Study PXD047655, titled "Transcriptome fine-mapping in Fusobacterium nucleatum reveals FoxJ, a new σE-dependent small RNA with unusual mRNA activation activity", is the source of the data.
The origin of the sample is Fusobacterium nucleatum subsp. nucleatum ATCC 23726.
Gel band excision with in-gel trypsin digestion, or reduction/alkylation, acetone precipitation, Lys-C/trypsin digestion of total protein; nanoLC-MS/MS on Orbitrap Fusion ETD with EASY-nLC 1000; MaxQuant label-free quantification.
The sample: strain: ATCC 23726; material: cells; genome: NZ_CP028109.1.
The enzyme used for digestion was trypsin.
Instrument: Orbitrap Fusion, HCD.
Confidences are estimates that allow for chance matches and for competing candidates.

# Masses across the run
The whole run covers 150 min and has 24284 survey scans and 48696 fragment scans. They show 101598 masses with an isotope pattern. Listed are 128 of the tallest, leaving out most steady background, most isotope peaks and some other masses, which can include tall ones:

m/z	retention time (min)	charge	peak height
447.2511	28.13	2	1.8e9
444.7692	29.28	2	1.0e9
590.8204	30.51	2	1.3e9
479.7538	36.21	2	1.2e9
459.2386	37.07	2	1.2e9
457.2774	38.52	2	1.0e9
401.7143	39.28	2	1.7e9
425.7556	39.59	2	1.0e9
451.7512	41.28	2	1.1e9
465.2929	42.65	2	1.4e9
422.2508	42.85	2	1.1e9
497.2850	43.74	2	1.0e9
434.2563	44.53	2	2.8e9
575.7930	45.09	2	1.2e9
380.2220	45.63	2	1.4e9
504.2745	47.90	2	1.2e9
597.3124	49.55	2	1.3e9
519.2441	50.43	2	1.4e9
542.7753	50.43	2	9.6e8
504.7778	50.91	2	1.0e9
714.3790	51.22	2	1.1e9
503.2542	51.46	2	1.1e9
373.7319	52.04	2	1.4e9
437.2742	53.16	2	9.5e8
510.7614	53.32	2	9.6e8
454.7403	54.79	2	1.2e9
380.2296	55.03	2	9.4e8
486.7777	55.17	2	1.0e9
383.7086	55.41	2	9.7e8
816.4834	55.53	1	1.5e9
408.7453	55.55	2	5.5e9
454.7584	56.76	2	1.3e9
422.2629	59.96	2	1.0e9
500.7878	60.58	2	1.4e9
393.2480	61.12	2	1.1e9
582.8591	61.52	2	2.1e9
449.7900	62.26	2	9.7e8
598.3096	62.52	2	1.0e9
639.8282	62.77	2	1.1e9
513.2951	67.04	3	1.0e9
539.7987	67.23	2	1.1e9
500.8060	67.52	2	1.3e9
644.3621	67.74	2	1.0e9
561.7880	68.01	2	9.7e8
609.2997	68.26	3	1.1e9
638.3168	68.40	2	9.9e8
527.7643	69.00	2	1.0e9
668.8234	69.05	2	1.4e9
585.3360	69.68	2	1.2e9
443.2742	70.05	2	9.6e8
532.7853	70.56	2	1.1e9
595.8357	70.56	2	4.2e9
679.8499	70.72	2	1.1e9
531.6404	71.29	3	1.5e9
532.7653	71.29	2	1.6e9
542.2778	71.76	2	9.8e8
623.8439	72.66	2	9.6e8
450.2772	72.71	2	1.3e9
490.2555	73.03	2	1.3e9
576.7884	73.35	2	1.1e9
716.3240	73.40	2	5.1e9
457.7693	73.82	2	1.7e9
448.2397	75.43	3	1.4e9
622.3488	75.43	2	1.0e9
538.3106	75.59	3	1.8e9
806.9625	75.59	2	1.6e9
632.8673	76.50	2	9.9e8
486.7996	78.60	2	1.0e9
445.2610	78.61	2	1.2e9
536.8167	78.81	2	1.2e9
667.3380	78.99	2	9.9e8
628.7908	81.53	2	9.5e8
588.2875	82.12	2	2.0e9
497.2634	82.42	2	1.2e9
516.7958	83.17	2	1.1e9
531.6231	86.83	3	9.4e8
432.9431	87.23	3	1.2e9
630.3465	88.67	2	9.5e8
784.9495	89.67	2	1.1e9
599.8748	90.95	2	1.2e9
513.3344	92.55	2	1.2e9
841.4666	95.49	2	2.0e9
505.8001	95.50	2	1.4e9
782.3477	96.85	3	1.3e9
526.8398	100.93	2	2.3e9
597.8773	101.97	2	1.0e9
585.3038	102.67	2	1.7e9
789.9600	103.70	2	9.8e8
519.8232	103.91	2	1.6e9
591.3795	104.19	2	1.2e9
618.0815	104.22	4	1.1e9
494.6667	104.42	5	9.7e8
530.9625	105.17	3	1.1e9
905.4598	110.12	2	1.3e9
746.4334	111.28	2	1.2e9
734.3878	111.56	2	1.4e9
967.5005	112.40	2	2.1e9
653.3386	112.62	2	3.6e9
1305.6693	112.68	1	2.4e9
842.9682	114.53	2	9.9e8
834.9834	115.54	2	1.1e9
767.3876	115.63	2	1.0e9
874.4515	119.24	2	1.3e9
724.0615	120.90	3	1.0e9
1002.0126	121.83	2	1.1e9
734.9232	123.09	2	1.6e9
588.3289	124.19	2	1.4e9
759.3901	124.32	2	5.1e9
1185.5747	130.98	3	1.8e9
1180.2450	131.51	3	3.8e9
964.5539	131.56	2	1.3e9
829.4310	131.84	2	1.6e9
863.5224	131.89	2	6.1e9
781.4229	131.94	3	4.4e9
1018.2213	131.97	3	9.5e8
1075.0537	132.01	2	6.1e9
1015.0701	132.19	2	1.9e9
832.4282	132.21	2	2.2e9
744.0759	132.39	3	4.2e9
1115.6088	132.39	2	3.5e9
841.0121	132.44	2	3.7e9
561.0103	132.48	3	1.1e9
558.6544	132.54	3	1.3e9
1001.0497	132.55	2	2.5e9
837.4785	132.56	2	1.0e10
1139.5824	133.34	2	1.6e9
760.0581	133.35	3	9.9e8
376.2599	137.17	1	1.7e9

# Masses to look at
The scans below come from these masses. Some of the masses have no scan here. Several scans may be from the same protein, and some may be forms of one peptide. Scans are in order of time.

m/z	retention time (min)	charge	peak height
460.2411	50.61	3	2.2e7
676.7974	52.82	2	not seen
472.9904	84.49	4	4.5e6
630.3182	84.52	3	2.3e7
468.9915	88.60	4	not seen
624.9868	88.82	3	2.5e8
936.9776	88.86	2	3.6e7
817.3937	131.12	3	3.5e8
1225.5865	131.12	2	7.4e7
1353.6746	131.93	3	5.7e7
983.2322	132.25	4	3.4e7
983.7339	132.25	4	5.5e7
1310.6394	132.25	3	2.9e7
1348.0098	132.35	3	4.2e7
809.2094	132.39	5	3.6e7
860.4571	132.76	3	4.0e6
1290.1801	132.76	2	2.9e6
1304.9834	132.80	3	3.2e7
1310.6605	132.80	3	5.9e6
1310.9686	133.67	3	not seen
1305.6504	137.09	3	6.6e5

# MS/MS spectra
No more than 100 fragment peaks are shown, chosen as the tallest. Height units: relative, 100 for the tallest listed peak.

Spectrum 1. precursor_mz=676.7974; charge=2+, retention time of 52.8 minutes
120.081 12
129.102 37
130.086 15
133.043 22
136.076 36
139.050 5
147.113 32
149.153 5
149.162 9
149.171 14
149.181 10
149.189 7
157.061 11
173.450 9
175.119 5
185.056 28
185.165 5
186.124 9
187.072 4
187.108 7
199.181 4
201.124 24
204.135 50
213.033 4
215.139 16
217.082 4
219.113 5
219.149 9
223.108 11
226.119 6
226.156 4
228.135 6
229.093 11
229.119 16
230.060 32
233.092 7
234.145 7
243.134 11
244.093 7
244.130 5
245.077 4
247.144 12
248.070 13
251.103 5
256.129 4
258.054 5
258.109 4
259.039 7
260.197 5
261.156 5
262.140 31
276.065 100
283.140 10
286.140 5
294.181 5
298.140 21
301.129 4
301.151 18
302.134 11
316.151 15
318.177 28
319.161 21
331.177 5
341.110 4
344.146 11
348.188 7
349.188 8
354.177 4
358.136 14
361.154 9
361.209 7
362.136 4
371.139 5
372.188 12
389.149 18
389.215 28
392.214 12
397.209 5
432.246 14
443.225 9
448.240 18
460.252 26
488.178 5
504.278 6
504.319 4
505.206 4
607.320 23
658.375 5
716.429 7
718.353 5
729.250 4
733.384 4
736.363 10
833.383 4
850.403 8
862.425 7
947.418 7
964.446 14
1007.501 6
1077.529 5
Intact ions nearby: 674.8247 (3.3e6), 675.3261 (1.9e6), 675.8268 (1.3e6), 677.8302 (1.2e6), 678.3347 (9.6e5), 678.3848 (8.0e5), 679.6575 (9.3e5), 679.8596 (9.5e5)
Fragment matches: 147.11: y1 | 204.14: y2 | 318.18: y3 | 389.22: y4 | 460.25: y5 | 607.32: y6 | 736.36: y7 | 850.40: y8 | 964.45: y9 | 1077.53: y10 | 276.07: b2 | 389.15: b3 | 129.10: y1-H2O | 130.09: y1-NH3 | 186.12: y2-H2O | 187.11: y2-NH3 | 301.15: y3-NH3 | 372.19: y4-NH3 | 443.23: y5-NH3 | 718.35: y7-H2O | 833.38: y8-NH3 | 947.42: y9-NH3 | 258.05: b2-H2O | 371.14: b3-H2O | 729.25: b6-NH3 | 133.04: a1 | 248.07: a2 | 361.15: a3 | 201.12: int(DI-CO) | 219.11: int(FA) | 228.14: int(IN) | 229.09: int(NN) | 229.12: int(DI) | 244.09: int(NE) | 358.14: int(NNE) | 505.21: int(NNEF) | 120.08: F immonium
Call: C[+57.0215]DINNEFAANGK (confident, 99%)

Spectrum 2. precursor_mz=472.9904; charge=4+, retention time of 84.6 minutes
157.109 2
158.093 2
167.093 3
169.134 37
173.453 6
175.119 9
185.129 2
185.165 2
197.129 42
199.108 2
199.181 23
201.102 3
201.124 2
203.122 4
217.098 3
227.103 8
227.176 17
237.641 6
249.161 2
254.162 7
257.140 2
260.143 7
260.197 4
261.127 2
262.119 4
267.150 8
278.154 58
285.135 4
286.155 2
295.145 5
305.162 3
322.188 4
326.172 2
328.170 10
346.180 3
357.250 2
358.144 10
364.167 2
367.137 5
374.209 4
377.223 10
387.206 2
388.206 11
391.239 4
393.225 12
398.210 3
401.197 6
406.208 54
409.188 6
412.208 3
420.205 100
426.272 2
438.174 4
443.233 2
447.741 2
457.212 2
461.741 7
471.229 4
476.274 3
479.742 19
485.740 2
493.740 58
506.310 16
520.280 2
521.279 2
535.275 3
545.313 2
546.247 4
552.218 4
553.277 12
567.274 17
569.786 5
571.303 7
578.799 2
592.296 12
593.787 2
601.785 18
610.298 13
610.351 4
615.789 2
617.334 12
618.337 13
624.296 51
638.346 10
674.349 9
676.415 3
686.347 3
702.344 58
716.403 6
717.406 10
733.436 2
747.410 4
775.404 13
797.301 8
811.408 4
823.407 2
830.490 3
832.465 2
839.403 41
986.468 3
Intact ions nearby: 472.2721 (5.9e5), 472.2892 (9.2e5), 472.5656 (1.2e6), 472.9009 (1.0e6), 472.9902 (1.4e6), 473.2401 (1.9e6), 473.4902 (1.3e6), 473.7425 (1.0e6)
Fragment matches: 278.15: y2 | 377.22: y3 | 237.64: y4++ | 545.31: y5 | 254.16: b2 | 401.20: b3 | 201.10: b3++ | 571.30: b5 | 286.16: b5++ | 702.34: b6 | 839.40: b7 | 420.21: b7++ | 986.47: b8 | 493.74: b8++ | 567.27: b9++ | 624.30: b10++ | 260.14: y2-H2O | 261.13: y2-NH3 | 638.35: b6-CH4SO | 775.40: b7-CH4SO | 674.35: a6 | 811.41: a7 | 169.13: int(PV-CO) | 197.13: int(PV) | 257.14: int(HF-CO) | 262.12: int(FN) | 267.15: int(FF-CO) | 285.14: int(HF) | 295.15: int(FF) | 328.17: int(PVM) | 409.19: int(FFN) | 546.25: int(HFFN)
Call: RPM[+15.9949]IGMHFFNPAPVMK (confident, 99%)

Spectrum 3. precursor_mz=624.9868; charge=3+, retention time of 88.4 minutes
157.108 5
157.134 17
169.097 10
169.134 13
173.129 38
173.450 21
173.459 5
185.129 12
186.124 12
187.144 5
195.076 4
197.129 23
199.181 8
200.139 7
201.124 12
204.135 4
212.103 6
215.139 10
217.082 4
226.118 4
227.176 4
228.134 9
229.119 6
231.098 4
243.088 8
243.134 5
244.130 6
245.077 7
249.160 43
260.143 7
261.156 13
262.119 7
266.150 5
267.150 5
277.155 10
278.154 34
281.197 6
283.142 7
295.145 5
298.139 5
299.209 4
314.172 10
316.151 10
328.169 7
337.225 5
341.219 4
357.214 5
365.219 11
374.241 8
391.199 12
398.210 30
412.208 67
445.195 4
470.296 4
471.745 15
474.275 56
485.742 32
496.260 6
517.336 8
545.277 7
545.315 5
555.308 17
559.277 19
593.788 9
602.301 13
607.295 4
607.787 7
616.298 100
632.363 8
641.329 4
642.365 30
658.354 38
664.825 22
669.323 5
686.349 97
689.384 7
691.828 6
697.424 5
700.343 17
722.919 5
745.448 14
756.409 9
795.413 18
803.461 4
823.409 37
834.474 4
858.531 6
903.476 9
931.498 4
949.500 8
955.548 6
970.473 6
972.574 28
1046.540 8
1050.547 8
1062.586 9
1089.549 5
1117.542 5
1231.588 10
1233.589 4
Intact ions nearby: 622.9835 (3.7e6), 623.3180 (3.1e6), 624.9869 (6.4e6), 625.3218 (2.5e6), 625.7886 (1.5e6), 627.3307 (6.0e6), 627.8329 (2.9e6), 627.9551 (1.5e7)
Compared with scan 2, this peptide measures about 15.99 Da lighter. Shared peaks include scan 2's y2 and y5. Moved by the same mass, divided by the ion's charge: that scan's b5 to 555.31, b6 to 686.35, b7 to 823.41, b7++ to 412.21, b8 to 970.47.
Fragment matches: 278.15: y2 | 474.28: y4 | 545.32: y5 | 642.37: y6 | 756.41: y7 | 903.48: y8 | 1050.55: y9 | 555.31: b5 | 686.35: b6 | 823.41: b7 | 412.21: b7++ | 970.47: b8 | 485.74: b8++ | 1117.54: b9 | 559.28: b9++ | 1231.59: b10 | 616.30: b10++ | 664.83: b11++ | 700.34: b12++ | 260.14: y2-H2O | 669.32: b6-NH3 | 607.30: b10-H2O++ | 607.79: b10-NH3++ | 691.83: b12-NH3++ | 658.35: a6 | 795.41: a7 | 1089.55: a9 | 169.10: int(PA) | 169.13: int(PV-CO) | 197.13: int(PV) | 212.10: int(NP) | 262.12: int(FN) | 266.15: int(PAP) | 267.15: int(FF-CO) | 283.14: int(NPA) | 295.15: int(FF) | 328.17: int(PVM) | 365.22: int(PAPV) | 496.26: int(PAPVM)
Call: RPMIGMHFFNPAPVMK (confident, 99%)

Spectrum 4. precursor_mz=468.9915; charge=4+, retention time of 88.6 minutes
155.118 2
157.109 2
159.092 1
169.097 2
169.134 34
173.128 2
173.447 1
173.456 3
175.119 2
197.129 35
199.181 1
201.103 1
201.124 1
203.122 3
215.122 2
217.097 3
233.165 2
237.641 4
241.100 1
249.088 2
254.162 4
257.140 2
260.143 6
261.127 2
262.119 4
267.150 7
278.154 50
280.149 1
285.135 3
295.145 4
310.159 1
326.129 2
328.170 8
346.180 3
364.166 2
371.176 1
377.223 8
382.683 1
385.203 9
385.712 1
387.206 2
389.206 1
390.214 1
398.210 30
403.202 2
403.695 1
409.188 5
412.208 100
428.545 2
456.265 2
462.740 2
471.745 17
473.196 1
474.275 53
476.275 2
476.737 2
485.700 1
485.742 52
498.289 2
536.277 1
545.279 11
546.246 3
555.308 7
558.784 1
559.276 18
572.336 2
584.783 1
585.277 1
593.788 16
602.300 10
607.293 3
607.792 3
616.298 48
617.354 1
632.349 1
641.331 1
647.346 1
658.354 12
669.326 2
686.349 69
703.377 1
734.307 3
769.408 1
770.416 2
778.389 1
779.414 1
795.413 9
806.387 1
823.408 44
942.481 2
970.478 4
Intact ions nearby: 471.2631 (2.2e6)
The same neutral mass as scan 3, at another charge and at about the same time. The peaks in common include that scan's b7, b7++, b8, b8++, b9++, b10++, y2 and y4.
Fragment matches: 278.15: y2 | 377.22: y3 | 474.28: y4 | 237.64: y4++ | 254.16: b2 | 385.20: b3 | 498.29: b4 | 555.31: b5 | 686.35: b6 | 823.41: b7 | 412.21: b7++ | 970.48: b8 | 485.74: b8++ | 559.28: b9++ | 616.30: b10++ | 260.14: y2-H2O | 261.13: y2-NH3 | 456.27: y4-H2O | 669.33: b6-NH3 | 806.39: b7-NH3 | 403.20: b7-H2O++ | 403.70: b7-NH3++ | 476.74: b8-H2O++ | 607.29: b10-H2O++ | 658.35: a6 | 795.41: a7 | 942.48: a8 | 169.10: int(PA) | 169.13: int(PV-CO) | 197.13: int(PV) | 257.14: int(HF-CO) | 262.12: int(FN) | 267.15: int(FF-CO) | 285.14: int(HF) | 295.15: int(FF) | 326.13: int(GMH) | 328.17: int(PVM) | 409.19: int(FFN) | 473.20: int(GMHF) | 546.25: int(HFFN) | 607.79: b10-H2O++ 13C
Call: RPMIGMHFFNPAPVMK (confident, 99%)

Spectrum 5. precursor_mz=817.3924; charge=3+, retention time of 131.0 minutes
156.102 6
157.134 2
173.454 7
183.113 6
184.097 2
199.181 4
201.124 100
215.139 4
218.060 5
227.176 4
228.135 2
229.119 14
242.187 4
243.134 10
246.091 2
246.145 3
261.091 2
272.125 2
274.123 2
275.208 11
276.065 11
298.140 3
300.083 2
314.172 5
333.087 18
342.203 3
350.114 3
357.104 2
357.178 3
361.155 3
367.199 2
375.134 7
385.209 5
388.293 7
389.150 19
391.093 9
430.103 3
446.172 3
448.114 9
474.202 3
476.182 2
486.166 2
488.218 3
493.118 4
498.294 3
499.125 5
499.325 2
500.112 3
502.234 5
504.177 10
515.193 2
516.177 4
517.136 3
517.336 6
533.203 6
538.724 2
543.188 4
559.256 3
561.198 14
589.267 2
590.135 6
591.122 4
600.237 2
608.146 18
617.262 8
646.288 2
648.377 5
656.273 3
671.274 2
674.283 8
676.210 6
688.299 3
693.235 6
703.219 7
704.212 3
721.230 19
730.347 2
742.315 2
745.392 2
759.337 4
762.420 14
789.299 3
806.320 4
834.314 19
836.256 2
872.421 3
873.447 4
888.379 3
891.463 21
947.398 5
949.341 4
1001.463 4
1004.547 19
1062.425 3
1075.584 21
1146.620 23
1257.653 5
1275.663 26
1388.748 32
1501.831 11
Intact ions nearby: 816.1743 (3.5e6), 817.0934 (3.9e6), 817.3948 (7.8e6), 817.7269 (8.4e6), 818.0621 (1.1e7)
Fragment matches: 275.21: y2 | 388.29: y3 | 517.34: y4 | 648.38: y5 | 762.42: y6 | 891.46: y7 | 1004.55: y8 | 1075.58: y9 | 1146.62: y10 | 1275.66: y11 | 1388.75: y12 | 1501.83: y13 | 229.12: b2 | 389.15: b3 | 446.17: b4 | 561.20: b5 | 721.23: b6 | 836.26: b7 | 949.34: b8 | 1062.43: b9 | 499.33: y4-H2O | 745.39: y6-NH3 | 873.45: y7-H2O | 1257.65: y11-H2O | 543.19: b5-H2O | 703.22: b6-H2O | 201.12: a2 | 361.16: a3 | 533.20: a5 | 693.24: a6 | 199.18: int(LI-CO) | 215.14: int(IE-CO) | 218.06: int(C[+57.0215]G) | 227.18: int(LI) | 242.19: int(IK) | 243.13: int(IE) | 246.09: int(NM) | 261.09: int(ME) | 272.13: int(EAA) | 274.12: int(IC[+57.0215]) | 276.07: int(DC[+57.0215]) | 314.17: int(IEA) | 333.09: int(C[+57.0215]GD) | 342.20: int(DLI) | 357.18: int(IEN) | 375.13: int(ENM) | 385.21: int(IEAA) | 391.09: int(DC[+57.0215]D) | 448.11: int(GDC[+57.0215]D) | 488.22: int(IENM) | 493.12: int(C[+57.0215]GDC[+57.0215]) | 502.23: int(C[+57.0215]DLI) | 504.18: int(DC[+57.0215]DL)
Call: DIC[+57.0215]GDC[+57.0215]DLIIEAAIENMEIKK (confident, 99%)

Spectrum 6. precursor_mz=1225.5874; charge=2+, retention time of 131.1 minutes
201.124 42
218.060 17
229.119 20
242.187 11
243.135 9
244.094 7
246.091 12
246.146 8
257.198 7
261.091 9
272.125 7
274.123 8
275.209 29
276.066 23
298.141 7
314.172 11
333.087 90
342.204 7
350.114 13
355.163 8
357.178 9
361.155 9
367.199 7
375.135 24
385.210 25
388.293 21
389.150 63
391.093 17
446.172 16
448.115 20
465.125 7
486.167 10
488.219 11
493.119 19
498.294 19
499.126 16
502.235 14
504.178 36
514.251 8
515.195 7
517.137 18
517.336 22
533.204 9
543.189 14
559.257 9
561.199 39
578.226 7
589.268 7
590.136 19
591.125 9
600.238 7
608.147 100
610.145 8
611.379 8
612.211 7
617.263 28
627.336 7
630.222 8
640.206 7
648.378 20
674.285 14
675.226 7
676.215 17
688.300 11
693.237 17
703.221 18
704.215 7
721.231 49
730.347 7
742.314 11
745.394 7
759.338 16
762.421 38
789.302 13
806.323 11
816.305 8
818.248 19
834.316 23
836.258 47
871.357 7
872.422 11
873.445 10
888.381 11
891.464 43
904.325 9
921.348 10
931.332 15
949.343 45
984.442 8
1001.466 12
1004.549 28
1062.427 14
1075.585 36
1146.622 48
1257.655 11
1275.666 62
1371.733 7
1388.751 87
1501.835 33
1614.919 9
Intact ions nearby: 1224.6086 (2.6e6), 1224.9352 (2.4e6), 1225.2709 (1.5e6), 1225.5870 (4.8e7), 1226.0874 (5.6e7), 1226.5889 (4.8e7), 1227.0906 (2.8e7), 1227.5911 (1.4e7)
The same neutral mass as scan 5, in a different charge state and at about the same time. Shared peaks include scan 5's y6, y7, y8, y9, y10, y11, y12 and y13.
Fragment matches: 275.21: y2 | 388.29: y3 | 517.34: y4 | 648.38: y5 | 762.42: y6 | 891.46: y7 | 1004.55: y8 | 1075.59: y9 | 1146.62: y10 | 1275.67: y11 | 1388.75: y12 | 1501.84: y13 | 1614.92: y14 | 229.12: b2 | 389.15: b3 | 446.17: b4 | 561.20: b5 | 721.23: b6 | 836.26: b7 | 949.34: b8 | 1062.43: b9 | 257.20: y2-H2O | 745.39: y6-NH3 | 873.45: y7-H2O | 1257.66: y11-H2O | 1371.73: y12-NH3 | 543.19: b5-H2O | 703.22: b6-H2O | 818.25: b7-H2O | 931.33: b8-H2O | 201.12: a2 | 361.16: a3 | 533.20: a5 | 693.24: a6 | 921.35: a8 | 218.06: int(C[+57.0215]G) | 242.19: int(IK) | 243.14: int(IE) | 244.09: int(EN) | 246.09: int(NM) | 261.09: int(ME) | 272.13: int(EAA) | 274.12: int(IC[+57.0215]) | 276.07: int(DC[+57.0215]) | 314.17: int(IEA) | 333.09: int(C[+57.0215]GD) | 342.20: int(DLI) | 357.18: int(IEN) | 375.14: int(ENM) | 385.21: int(IEAA) | 391.09: int(DC[+57.0215]D) | 448.12: int(GDC[+57.0215]D) | 488.22: int(IENM) | 493.12: int(C[+57.0215]GDC[+57.0215]) | 502.24: int(C[+57.0215]DLI) | 504.18: int(DC[+57.0215]DL)
Call: DIC[+57.0215]GDC[+57.0215]DLIIEAAIENMEIKK (confident, 99%)

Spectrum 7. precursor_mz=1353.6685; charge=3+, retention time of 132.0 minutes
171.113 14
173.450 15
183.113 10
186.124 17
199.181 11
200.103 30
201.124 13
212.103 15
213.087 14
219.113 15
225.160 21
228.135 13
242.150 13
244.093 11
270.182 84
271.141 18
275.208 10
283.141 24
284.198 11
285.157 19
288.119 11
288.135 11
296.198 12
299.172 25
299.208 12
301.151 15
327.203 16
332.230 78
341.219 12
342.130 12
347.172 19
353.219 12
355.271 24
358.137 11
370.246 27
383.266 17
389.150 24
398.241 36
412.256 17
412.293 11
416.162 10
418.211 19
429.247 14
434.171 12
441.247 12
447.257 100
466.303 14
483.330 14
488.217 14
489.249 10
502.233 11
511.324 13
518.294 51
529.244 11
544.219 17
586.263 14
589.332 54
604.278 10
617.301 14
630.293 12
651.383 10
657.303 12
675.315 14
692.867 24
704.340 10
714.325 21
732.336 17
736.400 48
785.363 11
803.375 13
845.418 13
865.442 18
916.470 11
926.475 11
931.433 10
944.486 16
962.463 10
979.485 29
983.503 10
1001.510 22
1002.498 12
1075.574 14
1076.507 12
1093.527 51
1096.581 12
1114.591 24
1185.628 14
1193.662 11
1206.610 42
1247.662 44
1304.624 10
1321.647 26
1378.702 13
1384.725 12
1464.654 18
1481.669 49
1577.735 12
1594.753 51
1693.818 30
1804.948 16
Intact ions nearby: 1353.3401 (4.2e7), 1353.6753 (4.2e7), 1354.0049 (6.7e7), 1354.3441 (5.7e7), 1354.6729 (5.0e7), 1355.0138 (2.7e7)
Fragment matches: 275.21: y2 | 332.23: y3 | 447.26: y4 | 518.29: y5 | 589.33: y6 | 736.40: y7 | 865.44: y8 | 979.49: y9 | 1093.53: y10 | 1206.61: y11 | 1321.65: y12 | 1481.67: y13 | 1594.75: y14 | 1693.82: y15 | 270.18: b3 | 383.27: b4 | 511.32: b6 | 944.49: b11 | 1001.51: b12 | 1114.59: b13 | 1185.63: b14 | 1384.73: b16 | 429.25: y4-H2O | 962.46: y9-NH3 | 1076.51: y10-NH3 | 1304.62: y12-NH3 | 1464.65: y13-NH3 | 732.34: y13-H2O++ | 1577.74: y14-NH3 | 651.38: b8-H2O | 926.48: b11-H2O | 983.50: b12-H2O | 1096.58: b13-H2O | 355.27: a4 | 483.33: a6 | 171.11: int(GI) | 183.11: int(TV-H2O) | 186.12: int(GK) | 200.10: int(AQ) | 201.12: int(TV) | 219.11: int(AF) | 228.14: int(IN) | 242.15: int(IGA) | 244.09: int(NE) | 271.14: int(AQA) | 283.14: int(AQT-H2O) | 284.20: int(GII) | 288.12: int(TEG) | 299.17: int(IGAG) | 301.15: int(AQT) | 341.22: int(GIIG) | 347.17: int(QAF) | 358.14: int(NNE) | 389.15: int(LC[+57.0215]D) | 418.21: int(AQAF) | 488.22: int(VLC[+57.0215]D) | 502.23: int(LC[+57.0215]DI)
Call: VGIIGAGTM[+15.9949]GAGIAQAFAQTEGFTVVLC[+57.0215]DINNEFAAN[+0.9840]GKK with an M+1 precursor (fairly confident, 90%)

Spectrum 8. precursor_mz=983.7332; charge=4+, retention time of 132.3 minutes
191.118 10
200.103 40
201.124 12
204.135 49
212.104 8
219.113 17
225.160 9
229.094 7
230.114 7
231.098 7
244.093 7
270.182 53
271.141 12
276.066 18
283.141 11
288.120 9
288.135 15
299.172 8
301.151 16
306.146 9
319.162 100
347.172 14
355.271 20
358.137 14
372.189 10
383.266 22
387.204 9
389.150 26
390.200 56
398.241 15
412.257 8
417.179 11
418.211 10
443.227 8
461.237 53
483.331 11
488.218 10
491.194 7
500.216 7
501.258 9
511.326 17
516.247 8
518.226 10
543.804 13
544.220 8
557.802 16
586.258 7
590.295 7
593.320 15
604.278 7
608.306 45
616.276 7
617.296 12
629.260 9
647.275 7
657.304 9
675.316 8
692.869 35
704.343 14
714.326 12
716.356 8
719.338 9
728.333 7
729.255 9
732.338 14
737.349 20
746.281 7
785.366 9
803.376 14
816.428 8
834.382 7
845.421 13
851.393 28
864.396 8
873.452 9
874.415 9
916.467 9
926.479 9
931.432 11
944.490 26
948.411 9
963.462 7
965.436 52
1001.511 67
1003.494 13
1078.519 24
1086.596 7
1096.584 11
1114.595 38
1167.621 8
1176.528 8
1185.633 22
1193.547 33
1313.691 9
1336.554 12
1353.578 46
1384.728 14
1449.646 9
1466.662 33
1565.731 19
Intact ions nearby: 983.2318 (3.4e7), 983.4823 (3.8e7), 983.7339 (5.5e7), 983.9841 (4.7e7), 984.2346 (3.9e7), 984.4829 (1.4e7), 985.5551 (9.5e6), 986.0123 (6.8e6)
Fragment matches: 204.14: y2 | 319.16: y3 | 390.20: y4 | 461.24: y5 | 608.31: y6 | 737.35: y7 | 851.39: y8 | 965.44: y9 | 1078.52: y10 | 1193.55: y11 | 1353.58: y12 | 1466.66: y13 | 1565.73: y14 | 270.18: b3 | 383.27: b4 | 511.33: b6 | 816.43: b9 | 873.45: b10 | 944.49: b11 | 1001.51: b12 | 1114.60: b13 | 1185.63: b14 | 1313.69: b15 | 1384.73: b16 | 301.15: y3-H2O | 372.19: y4-H2O | 719.34: y7-H2O | 948.41: y9-NH3 | 1176.53: y11-NH3 | 1336.55: y12-NH3 | 1449.65: y13-NH3 | 874.42: y16-H2O++ | 926.48: b11-H2O | 1096.58: b13-H2O | 1167.62: b14-H2O | 355.27: a4 | 483.33: a6 | 1086.60: a13 | 191.12: int(AF-CO) | 200.10: int(AQ) | 201.12: int(TV) | 212.10: int(QT-H2O) | 219.11: int(AF) | 229.09: int(NN) | 230.11: int(QT) | 231.10: int(TE) | 244.09: int(NE) | 271.14: int(AQA) | 276.07: int(C[+57.0215]D) | 288.12: int(TEG) | 288.14: int(GFT-H2O) | 299.17: int(IGAG) | 306.15: int(GFT) | 347.17: int(QAF) | 358.14: int(NNE) | 389.15: int(LC[+57.0215]D) | 418.21: int(AQAF) | 488.22: int(VLC[+57.0215]D)
Call: VGIIGAGTM[+15.9949]GAGIAQAFAQTEGFTVVLC[+57.0215]DINNEFAAN[+0.9840]GK with an M+2 precursor (fairly confident, 90%)

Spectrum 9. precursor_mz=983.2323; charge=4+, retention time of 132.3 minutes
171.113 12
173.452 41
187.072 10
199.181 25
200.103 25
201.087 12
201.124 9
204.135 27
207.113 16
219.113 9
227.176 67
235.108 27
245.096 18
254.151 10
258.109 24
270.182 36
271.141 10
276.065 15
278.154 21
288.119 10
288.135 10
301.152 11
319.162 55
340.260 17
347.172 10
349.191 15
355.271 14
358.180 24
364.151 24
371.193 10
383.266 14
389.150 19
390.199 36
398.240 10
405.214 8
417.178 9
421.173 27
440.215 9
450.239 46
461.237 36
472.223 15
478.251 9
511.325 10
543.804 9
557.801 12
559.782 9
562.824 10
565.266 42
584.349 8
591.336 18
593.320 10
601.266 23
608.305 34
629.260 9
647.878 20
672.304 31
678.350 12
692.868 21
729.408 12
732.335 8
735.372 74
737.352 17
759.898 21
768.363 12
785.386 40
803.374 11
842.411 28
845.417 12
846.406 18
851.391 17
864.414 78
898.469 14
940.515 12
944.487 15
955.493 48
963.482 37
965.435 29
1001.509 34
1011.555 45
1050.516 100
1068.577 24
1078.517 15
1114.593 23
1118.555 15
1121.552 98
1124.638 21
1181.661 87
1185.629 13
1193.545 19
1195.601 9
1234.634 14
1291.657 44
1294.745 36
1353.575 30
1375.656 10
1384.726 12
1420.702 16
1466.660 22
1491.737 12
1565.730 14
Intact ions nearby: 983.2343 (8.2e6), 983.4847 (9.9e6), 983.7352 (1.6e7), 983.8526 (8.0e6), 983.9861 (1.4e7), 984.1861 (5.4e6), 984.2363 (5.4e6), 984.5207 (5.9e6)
Fragment matches: 204.14: y2 | 319.16: y3 | 390.20: y4 | 461.24: y5 | 608.31: y6 | 737.35: y7 | 851.39: y8 | 965.44: y9 | 1078.52: y10 | 1193.55: y11 | 1353.58: y12 | 1466.66: y13 | 1565.73: y14 | 270.18: b3 | 383.27: b4 | 511.33: b6 | 944.49: b11 | 1001.51: b12 | 1114.59: b13 | 1185.63: b14 | 1384.73: b16 | 301.15: y3-H2O | 355.27: a4 | 258.11: int(AAN[+0.9840]) | 271.14: int(AQA) | 288.12: int(TEG) | 347.17: int(QAF) | 389.15: int(LC[+57.0215]D) | 405.21: int(GFTV)
Call: VGIIGAGTM[+15.9949]GAGIAQAFAQTEGFTVVLC[+57.0215]DINNEFAAN[+0.9840]GK (confident, 98%)

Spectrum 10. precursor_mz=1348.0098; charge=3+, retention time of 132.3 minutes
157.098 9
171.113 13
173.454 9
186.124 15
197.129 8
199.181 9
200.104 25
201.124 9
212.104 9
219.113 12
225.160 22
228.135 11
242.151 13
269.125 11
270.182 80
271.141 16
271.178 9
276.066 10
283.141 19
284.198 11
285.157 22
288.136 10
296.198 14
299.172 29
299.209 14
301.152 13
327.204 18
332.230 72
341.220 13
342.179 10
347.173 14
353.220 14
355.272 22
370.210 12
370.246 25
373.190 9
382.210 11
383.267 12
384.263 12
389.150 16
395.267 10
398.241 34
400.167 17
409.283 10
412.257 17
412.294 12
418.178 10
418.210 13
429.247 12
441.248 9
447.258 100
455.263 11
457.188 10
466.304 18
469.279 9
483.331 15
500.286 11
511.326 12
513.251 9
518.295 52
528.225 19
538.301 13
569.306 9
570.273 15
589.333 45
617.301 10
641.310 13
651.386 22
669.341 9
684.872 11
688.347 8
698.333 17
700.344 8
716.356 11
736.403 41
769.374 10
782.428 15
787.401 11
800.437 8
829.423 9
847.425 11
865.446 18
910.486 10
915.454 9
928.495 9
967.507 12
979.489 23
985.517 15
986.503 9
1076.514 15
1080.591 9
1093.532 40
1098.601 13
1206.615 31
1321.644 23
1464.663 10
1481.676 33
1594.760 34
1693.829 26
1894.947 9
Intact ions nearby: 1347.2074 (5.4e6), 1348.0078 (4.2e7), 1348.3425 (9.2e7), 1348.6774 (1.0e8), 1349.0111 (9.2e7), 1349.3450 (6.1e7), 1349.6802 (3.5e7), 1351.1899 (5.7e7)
Fragment matches: none made
Call: unknown

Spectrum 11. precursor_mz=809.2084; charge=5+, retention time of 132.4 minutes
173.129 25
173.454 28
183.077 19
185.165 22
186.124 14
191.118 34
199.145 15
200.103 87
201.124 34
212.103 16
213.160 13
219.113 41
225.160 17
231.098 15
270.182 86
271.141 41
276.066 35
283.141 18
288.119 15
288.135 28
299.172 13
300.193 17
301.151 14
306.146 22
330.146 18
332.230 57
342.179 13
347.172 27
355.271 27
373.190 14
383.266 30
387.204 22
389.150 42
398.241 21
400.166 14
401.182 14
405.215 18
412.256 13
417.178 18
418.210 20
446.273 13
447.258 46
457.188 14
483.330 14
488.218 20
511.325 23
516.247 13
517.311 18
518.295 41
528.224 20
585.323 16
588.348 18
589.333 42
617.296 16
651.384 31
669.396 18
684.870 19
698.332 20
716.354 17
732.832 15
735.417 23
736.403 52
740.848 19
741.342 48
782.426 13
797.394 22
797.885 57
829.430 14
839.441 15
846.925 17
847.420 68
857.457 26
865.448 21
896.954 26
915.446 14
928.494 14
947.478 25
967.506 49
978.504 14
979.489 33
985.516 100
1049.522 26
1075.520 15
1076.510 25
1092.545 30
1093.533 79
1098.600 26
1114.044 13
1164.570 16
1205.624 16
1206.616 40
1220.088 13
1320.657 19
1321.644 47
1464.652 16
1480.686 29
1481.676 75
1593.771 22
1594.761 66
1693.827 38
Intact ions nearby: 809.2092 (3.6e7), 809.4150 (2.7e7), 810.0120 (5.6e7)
Against scan 9, this peptide measures about 112.11 Da heavier. The peaks in common include that scan's b3, b4 and b6.
Fragment matches: 332.23: y3 | 447.26: y4 | 518.30: y5 | 589.33: y6 | 736.40: y7 | 865.45: y8 | 979.49: y9 | 1093.53: y10 | 1206.62: y11 | 1321.64: y12 | 1481.68: y13 | 741.34: y13++ | 1594.76: y14 | 797.89: y14++ | 1693.83: y15 | 847.42: y15++ | 896.95: y16++ | 947.48: y17++ | 1049.52: y19++ | 1114.04: y20++ | 1164.57: y21++ | 270.18: b3 | 383.27: b4 | 511.33: b6 | 669.40: b8 | 857.46: b10 | 928.49: b11 | 985.52: b12 | 1098.60: b13 | 1075.52: y10-H2O | 1076.51: y10-NH3 | 1464.65: y13-NH3 | 732.83: y13-NH3++ | 1220.09: y22-NH3++ | 651.38: b8-H2O | 782.43: b9-H2O | 839.44: b10-H2O | 967.51: b12-H2O | 355.27: a4 | 483.33: a6 | 173.13: int(TV-CO) | 185.17: int(VL-CO) | 186.12: int(GK) | 191.12: int(AF-CO) | 199.15: int(VV) | 200.10: int(AQ) | 201.12: int(TV) | 213.16: int(VL) | 219.11: int(AF) | 231.10: int(TE) | 271.14: int(AQA) | 276.07: int(C[+57.0215]D) | 283.14: int(AQT-H2O) | 288.12: int(TEG) | 288.14: int(GFT-H2O) | 299.17: int(IGAG) | 300.19: int(TVV) | 301.15: int(AQT) | 306.15: int(GFT) | 342.18: int(INN) | 347.17: int(QAF) | 373.19: int(VLC[+57.0215]) | 389.15: int(LC[+57.0215]D) | 405.22: int(GFTV) | 418.21: int(AQAF) | 488.22: int(VLC[+57.0215]D)
Call: VGIIGAGTMGAGIAQAFAQTEGFTVVLC[+57.0215]DINNEFAAN[+0.9840]GKK (fairly confident, 95%)

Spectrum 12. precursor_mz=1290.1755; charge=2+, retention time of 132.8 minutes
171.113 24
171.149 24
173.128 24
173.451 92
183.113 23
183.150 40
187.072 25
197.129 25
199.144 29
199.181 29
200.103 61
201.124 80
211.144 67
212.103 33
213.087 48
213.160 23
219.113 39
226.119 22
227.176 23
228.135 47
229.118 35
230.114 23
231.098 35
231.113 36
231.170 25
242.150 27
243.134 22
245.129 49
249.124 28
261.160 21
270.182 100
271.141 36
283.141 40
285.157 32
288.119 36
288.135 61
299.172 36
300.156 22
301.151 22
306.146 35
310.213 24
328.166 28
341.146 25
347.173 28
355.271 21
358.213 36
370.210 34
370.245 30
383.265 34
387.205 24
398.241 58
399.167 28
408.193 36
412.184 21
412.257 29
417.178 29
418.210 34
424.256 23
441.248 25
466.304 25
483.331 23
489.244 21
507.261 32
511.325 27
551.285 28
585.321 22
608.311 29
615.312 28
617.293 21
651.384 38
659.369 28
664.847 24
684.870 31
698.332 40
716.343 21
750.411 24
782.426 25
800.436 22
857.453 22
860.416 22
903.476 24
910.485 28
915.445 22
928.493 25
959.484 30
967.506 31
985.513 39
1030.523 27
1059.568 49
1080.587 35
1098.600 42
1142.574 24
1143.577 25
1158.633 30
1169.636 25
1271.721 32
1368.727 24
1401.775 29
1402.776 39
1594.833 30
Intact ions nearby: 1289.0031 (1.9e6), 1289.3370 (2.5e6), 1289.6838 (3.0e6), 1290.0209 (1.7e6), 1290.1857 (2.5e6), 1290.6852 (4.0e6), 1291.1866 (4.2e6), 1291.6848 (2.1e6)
Relative to scan 11, the neutral mass is about 1462.67 Da lighter. Recurring here: that scan's b3, b4, b6, b10, b11, b12 and b13.
Fragment matches: 231.17: y2 | 1594.83: y15 | 270.18: b3 | 383.27: b4 | 511.33: b6 | 800.44: b9 | 857.45: b10 | 928.49: b11 | 985.51: b12 | 1098.60: b13 | 1169.64: b14 | 1368.73: b16 | 213.16: y2-H2O | 651.38: b8-H2O | 782.43: b9-H2O | 910.49: b11-H2O | 967.51: b12-H2O | 1080.59: b13-H2O | 355.27: a4 | 483.33: a6
Call: VGIIGAGTMGAGIAQAFAQTEGFTVVL (fairly confident, 90%)

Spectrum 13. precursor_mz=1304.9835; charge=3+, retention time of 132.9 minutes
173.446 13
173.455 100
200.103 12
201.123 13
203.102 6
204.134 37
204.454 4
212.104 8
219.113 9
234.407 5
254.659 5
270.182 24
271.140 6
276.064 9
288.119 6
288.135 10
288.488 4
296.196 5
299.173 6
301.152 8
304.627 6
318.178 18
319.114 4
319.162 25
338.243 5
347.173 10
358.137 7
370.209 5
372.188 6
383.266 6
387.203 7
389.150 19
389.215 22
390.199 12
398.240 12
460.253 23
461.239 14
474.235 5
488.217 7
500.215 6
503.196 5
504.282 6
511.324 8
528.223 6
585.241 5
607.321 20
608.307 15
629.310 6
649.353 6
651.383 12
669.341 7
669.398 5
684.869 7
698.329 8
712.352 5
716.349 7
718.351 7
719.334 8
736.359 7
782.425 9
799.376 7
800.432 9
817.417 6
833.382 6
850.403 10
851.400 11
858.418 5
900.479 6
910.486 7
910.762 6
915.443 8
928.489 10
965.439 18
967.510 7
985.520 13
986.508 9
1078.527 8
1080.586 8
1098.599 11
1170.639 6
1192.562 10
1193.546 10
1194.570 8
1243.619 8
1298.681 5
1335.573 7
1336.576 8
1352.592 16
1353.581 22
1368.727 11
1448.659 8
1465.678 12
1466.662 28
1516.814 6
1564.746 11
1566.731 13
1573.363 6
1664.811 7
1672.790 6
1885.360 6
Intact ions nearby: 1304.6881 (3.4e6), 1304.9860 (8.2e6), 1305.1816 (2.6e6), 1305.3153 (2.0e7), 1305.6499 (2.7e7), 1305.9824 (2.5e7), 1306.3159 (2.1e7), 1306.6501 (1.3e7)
Against scan 12, the neutral mass is about 1333.59 Da heavier. Recurring here: scan 12's b3, b4, b6, b9, b11, b12, b13 and b16. Moved by the same mass: scan 12's y2 to 1564.75 (y14 here).
Fragment matches: 204.13: y2 | 318.18: y3 | 389.22: y4 | 460.25: y5 | 607.32: y6 | 736.36: y7 | 850.40: y8 | 1192.56: y11 | 1352.59: y12 | 1465.68: y13 | 1564.75: y14 | 270.18: b3 | 383.27: b4 | 511.32: b6 | 669.40: b8 | 800.43: b9 | 928.49: b11 | 985.52: b12 | 1098.60: b13 | 1368.73: b16 | 301.15: y3-NH3 | 372.19: y4-NH3 | 718.35: y7-H2O | 719.33: y7-NH3 | 833.38: y8-NH3 | 1335.57: y12-NH3 | 1448.66: y13-NH3 | 651.38: b8-H2O | 782.43: b9-H2O | 910.49: b11-H2O | 967.51: b12-H2O | 1080.59: b13-H2O | 271.14: int(AQA) | 288.12: int(TEG) | 299.17: int(IGAG) | 347.17: int(QAF) | 358.14: int(NNE) | 370.21: int(GIAQ) | 389.15: int(LC[+57.0215]D) | 488.22: int(VLC[+57.0215]D) | 503.20: int(C[+57.0215]DIN) | 1336.58: y12-NH3 13C
Call: VGIIGAGTMGAGIAQAFAQTEGFTVVLC[+57.0215]DINNEFAANGK (confident, 99%)

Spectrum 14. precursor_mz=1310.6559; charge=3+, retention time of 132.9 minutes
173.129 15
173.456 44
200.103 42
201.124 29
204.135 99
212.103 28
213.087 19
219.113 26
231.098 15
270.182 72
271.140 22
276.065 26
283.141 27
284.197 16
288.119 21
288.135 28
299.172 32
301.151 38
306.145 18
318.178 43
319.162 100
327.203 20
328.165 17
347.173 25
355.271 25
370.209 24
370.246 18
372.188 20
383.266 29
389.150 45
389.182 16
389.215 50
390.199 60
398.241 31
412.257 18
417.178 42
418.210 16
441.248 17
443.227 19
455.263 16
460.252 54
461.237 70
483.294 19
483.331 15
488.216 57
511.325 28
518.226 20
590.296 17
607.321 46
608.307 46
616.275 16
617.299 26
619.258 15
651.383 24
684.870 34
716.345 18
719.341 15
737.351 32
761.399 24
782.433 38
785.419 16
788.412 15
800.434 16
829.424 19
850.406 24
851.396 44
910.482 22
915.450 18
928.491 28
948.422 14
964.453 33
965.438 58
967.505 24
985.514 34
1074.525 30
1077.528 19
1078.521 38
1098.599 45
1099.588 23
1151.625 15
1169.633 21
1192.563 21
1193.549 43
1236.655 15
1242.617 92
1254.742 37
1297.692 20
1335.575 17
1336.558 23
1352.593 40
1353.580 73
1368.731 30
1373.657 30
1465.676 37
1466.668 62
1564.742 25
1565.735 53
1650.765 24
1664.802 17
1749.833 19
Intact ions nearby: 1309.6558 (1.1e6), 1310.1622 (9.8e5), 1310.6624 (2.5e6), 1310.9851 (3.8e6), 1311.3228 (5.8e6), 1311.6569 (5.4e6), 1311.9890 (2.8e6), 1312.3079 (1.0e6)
Same neutral mass as scan 9, in a different charge state. The peaks in common include that scan's y7, y8, y9, y10, y11, y12, y13 and y14.
Fragment matches: 204.14: y2 | 319.16: y3 | 390.20: y4 | 461.24: y5 | 608.31: y6 | 737.35: y7 | 851.40: y8 | 965.44: y9 | 1078.52: y10 | 1193.55: y11 | 1353.58: y12 | 1466.67: y13 | 1565.74: y14 | 1664.80: y15 | 270.18: b3 | 383.27: b4 | 511.33: b6 | 301.15: y3-H2O | 372.19: y4-H2O | 719.34: y7-H2O | 1335.58: y12-H2O | 1336.56: y12-NH3 | 651.38: b8-H2O | 355.27: a4 | 483.33: a6 | 271.14: int(AQA) | 284.20: int(GII) | 288.12: int(TEG) | 288.14: int(GFT-H2O) | 299.17: int(IGAG) | 306.15: int(GFT) | 347.17: int(QAF) | 370.21: int(GIAQ) | 389.15: int(LC[+57.0215]D) | 418.21: int(AQAF) | 488.22: int(VLC[+57.0215]D)
Call: VGIIGAGTM[+15.9949]GAGIAQAFAQTEGFTVVLC[+57.0215]DINNEFAAN[+0.9840]GK (fairly confident, 85%)

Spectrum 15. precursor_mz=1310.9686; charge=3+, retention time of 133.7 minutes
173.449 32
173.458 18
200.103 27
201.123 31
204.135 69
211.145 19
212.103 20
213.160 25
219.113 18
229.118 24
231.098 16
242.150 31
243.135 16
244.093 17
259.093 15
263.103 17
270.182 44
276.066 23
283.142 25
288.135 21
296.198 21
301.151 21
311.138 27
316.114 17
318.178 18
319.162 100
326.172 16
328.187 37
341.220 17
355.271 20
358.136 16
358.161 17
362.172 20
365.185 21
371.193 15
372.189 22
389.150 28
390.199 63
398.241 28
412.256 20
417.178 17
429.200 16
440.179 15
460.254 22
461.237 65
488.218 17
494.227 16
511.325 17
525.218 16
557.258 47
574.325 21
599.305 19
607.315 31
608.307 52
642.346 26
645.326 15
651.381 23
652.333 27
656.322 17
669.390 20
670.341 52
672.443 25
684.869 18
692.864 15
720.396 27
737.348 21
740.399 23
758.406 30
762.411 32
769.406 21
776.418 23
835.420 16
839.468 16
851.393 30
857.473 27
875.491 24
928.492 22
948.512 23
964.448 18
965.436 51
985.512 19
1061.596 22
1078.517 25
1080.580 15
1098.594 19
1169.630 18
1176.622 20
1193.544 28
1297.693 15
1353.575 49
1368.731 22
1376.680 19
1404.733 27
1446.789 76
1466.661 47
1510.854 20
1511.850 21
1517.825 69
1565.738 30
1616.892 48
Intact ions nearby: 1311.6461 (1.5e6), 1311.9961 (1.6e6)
Fragment matches: 204.14: y2 | 319.16: y3 | 390.20: y4 | 461.24: y5 | 608.31: y6 | 737.35: y7 | 851.39: y8 | 965.44: y9 | 1078.52: y10 | 1193.54: y11 | 1353.58: y12 | 1466.66: y13 | 1565.74: y14 | 270.18: b3 | 511.33: b6 | 669.39: b8 | 301.15: y3-H2O | 372.19: y4-H2O | 651.38: b8-H2O | 242.15: int(IGA) | 244.09: int(AN[+0.9840]G) | 341.22: int(GIIG) | 358.14: int(NNE) | 389.15: int(LC[+57.0215]D) | 488.22: int(VLC[+57.0215]D)
Call: VGIIGAGTM[+15.9949]GAGIAQAFAQTEGFTVVLC[+57.0215]DINNEFAAN[+0.9840]GK with an M+1 precursor (fairly confident, 90%)

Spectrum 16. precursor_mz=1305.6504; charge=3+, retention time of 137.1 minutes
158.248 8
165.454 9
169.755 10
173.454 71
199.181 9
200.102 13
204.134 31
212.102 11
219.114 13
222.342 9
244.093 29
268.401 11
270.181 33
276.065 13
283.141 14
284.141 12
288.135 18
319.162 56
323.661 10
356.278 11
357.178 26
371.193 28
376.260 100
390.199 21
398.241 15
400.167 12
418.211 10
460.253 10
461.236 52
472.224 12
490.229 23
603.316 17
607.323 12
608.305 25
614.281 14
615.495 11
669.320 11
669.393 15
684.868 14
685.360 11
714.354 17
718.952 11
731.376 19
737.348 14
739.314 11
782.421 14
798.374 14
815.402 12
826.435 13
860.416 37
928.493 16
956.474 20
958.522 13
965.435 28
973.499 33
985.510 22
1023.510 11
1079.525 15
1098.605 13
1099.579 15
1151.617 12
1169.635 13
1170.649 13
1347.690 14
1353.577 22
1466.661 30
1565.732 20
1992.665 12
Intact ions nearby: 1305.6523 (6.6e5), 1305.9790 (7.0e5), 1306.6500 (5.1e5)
Fragment matches: 204.13: y2 | 319.16: y3 | 390.20: y4 | 461.24: y5 | 608.31: y6 | 737.35: y7 | 965.44: y9 | 1353.58: y12 | 1466.66: y13 | 1565.73: y14 | 270.18: b3 | 669.39: b8 | 928.49: b11 | 985.51: b12 | 1098.61: b13 | 1169.64: b14 | 782.42: b9-H2O | 1151.62: b14-H2O | 244.09: int(AN[+0.9840]G) | 418.21: int(AQAF)
Call: VGIIGAGTMGAGIAQAFAQTEGFTVVLC[+57.0215]DINNEFAAN[+0.9840]GK with an M+1 precursor (fairly confident, 90%)

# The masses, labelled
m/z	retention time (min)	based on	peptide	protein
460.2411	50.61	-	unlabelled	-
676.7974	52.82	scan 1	C[+57.0215]DINNEFAANGK	hbd
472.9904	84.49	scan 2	RPM[+15.9949]IGMHFFNPAPVMK	hbd
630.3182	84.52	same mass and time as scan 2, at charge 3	RPM[+15.9949]IGMHFFNPAPVMK	hbd
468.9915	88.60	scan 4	RPMIGMHFFNPAPVMK	hbd
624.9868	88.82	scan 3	RPMIGMHFFNPAPVMK	hbd
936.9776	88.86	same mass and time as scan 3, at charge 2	RPMIGMHFFNPAPVMK	hbd
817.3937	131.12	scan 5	DIC[+57.0215]GDC[+57.0215]DLIIEAAIENMEIKK	hbd
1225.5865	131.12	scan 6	DIC[+57.0215]GDC[+57.0215]DLIIEAAIENMEIKK	hbd
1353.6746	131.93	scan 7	VGIIGAGTM[+15.9949]GAGIAQAFAQTEGFTVVLC[+57.0215]DINNEFAAN[+0.9840]GKK with an M+1 precursor	hbd
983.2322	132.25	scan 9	VGIIGAGTM[+15.9949]GAGIAQAFAQTEGFTVVLC[+57.0215]DINNEFAAN[+0.9840]GK	hbd
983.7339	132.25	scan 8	VGIIGAGTM[+15.9949]GAGIAQAFAQTEGFTVVLC[+57.0215]DINNEFAAN[+0.9840]GK with an M+2 precursor	hbd
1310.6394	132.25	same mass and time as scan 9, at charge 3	VGIIGAGTM[+15.9949]GAGIAQAFAQTEGFTVVLC[+57.0215]DINNEFAAN[+0.9840]GK	hbd
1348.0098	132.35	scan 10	unlabelled	-
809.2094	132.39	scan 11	VGIIGAGTMGAGIAQAFAQTEGFTVVLC[+57.0215]DINNEFAAN[+0.9840]GKK	hbd
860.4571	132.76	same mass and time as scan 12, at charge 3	VGIIGAGTMGAGIAQAFAQTEGFTVVL	hbd
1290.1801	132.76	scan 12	VGIIGAGTMGAGIAQAFAQTEGFTVVL	hbd
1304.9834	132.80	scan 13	VGIIGAGTMGAGIAQAFAQTEGFTVVLC[+57.0215]DINNEFAANGK	hbd
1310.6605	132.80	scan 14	VGIIGAGTM[+15.9949]GAGIAQAFAQTEGFTVVLC[+57.0215]DINNEFAAN[+0.9840]GK	hbd
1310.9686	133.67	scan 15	VGIIGAGTM[+15.9949]GAGIAQAFAQTEGFTVVLC[+57.0215]DINNEFAAN[+0.9840]GK with an M+1 precursor	hbd
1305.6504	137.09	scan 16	VGIIGAGTMGAGIAQAFAQTEGFTVVLC[+57.0215]DINNEFAAN[+0.9840]GK with an M+1 precursor	hbd

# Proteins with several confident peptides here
- Scans 1, 2, 3, 4, 5, 6, 7, 8, 9, 11, 12, 13, 14, 15 and 16: 6 peptides of 3-hydroxyacyl-CoA dehydrogenase, NAD binding domain protein (hbd, D5RAC0). These scans cover residues 3-42, 75-95 and 129-144 of its 279 residues.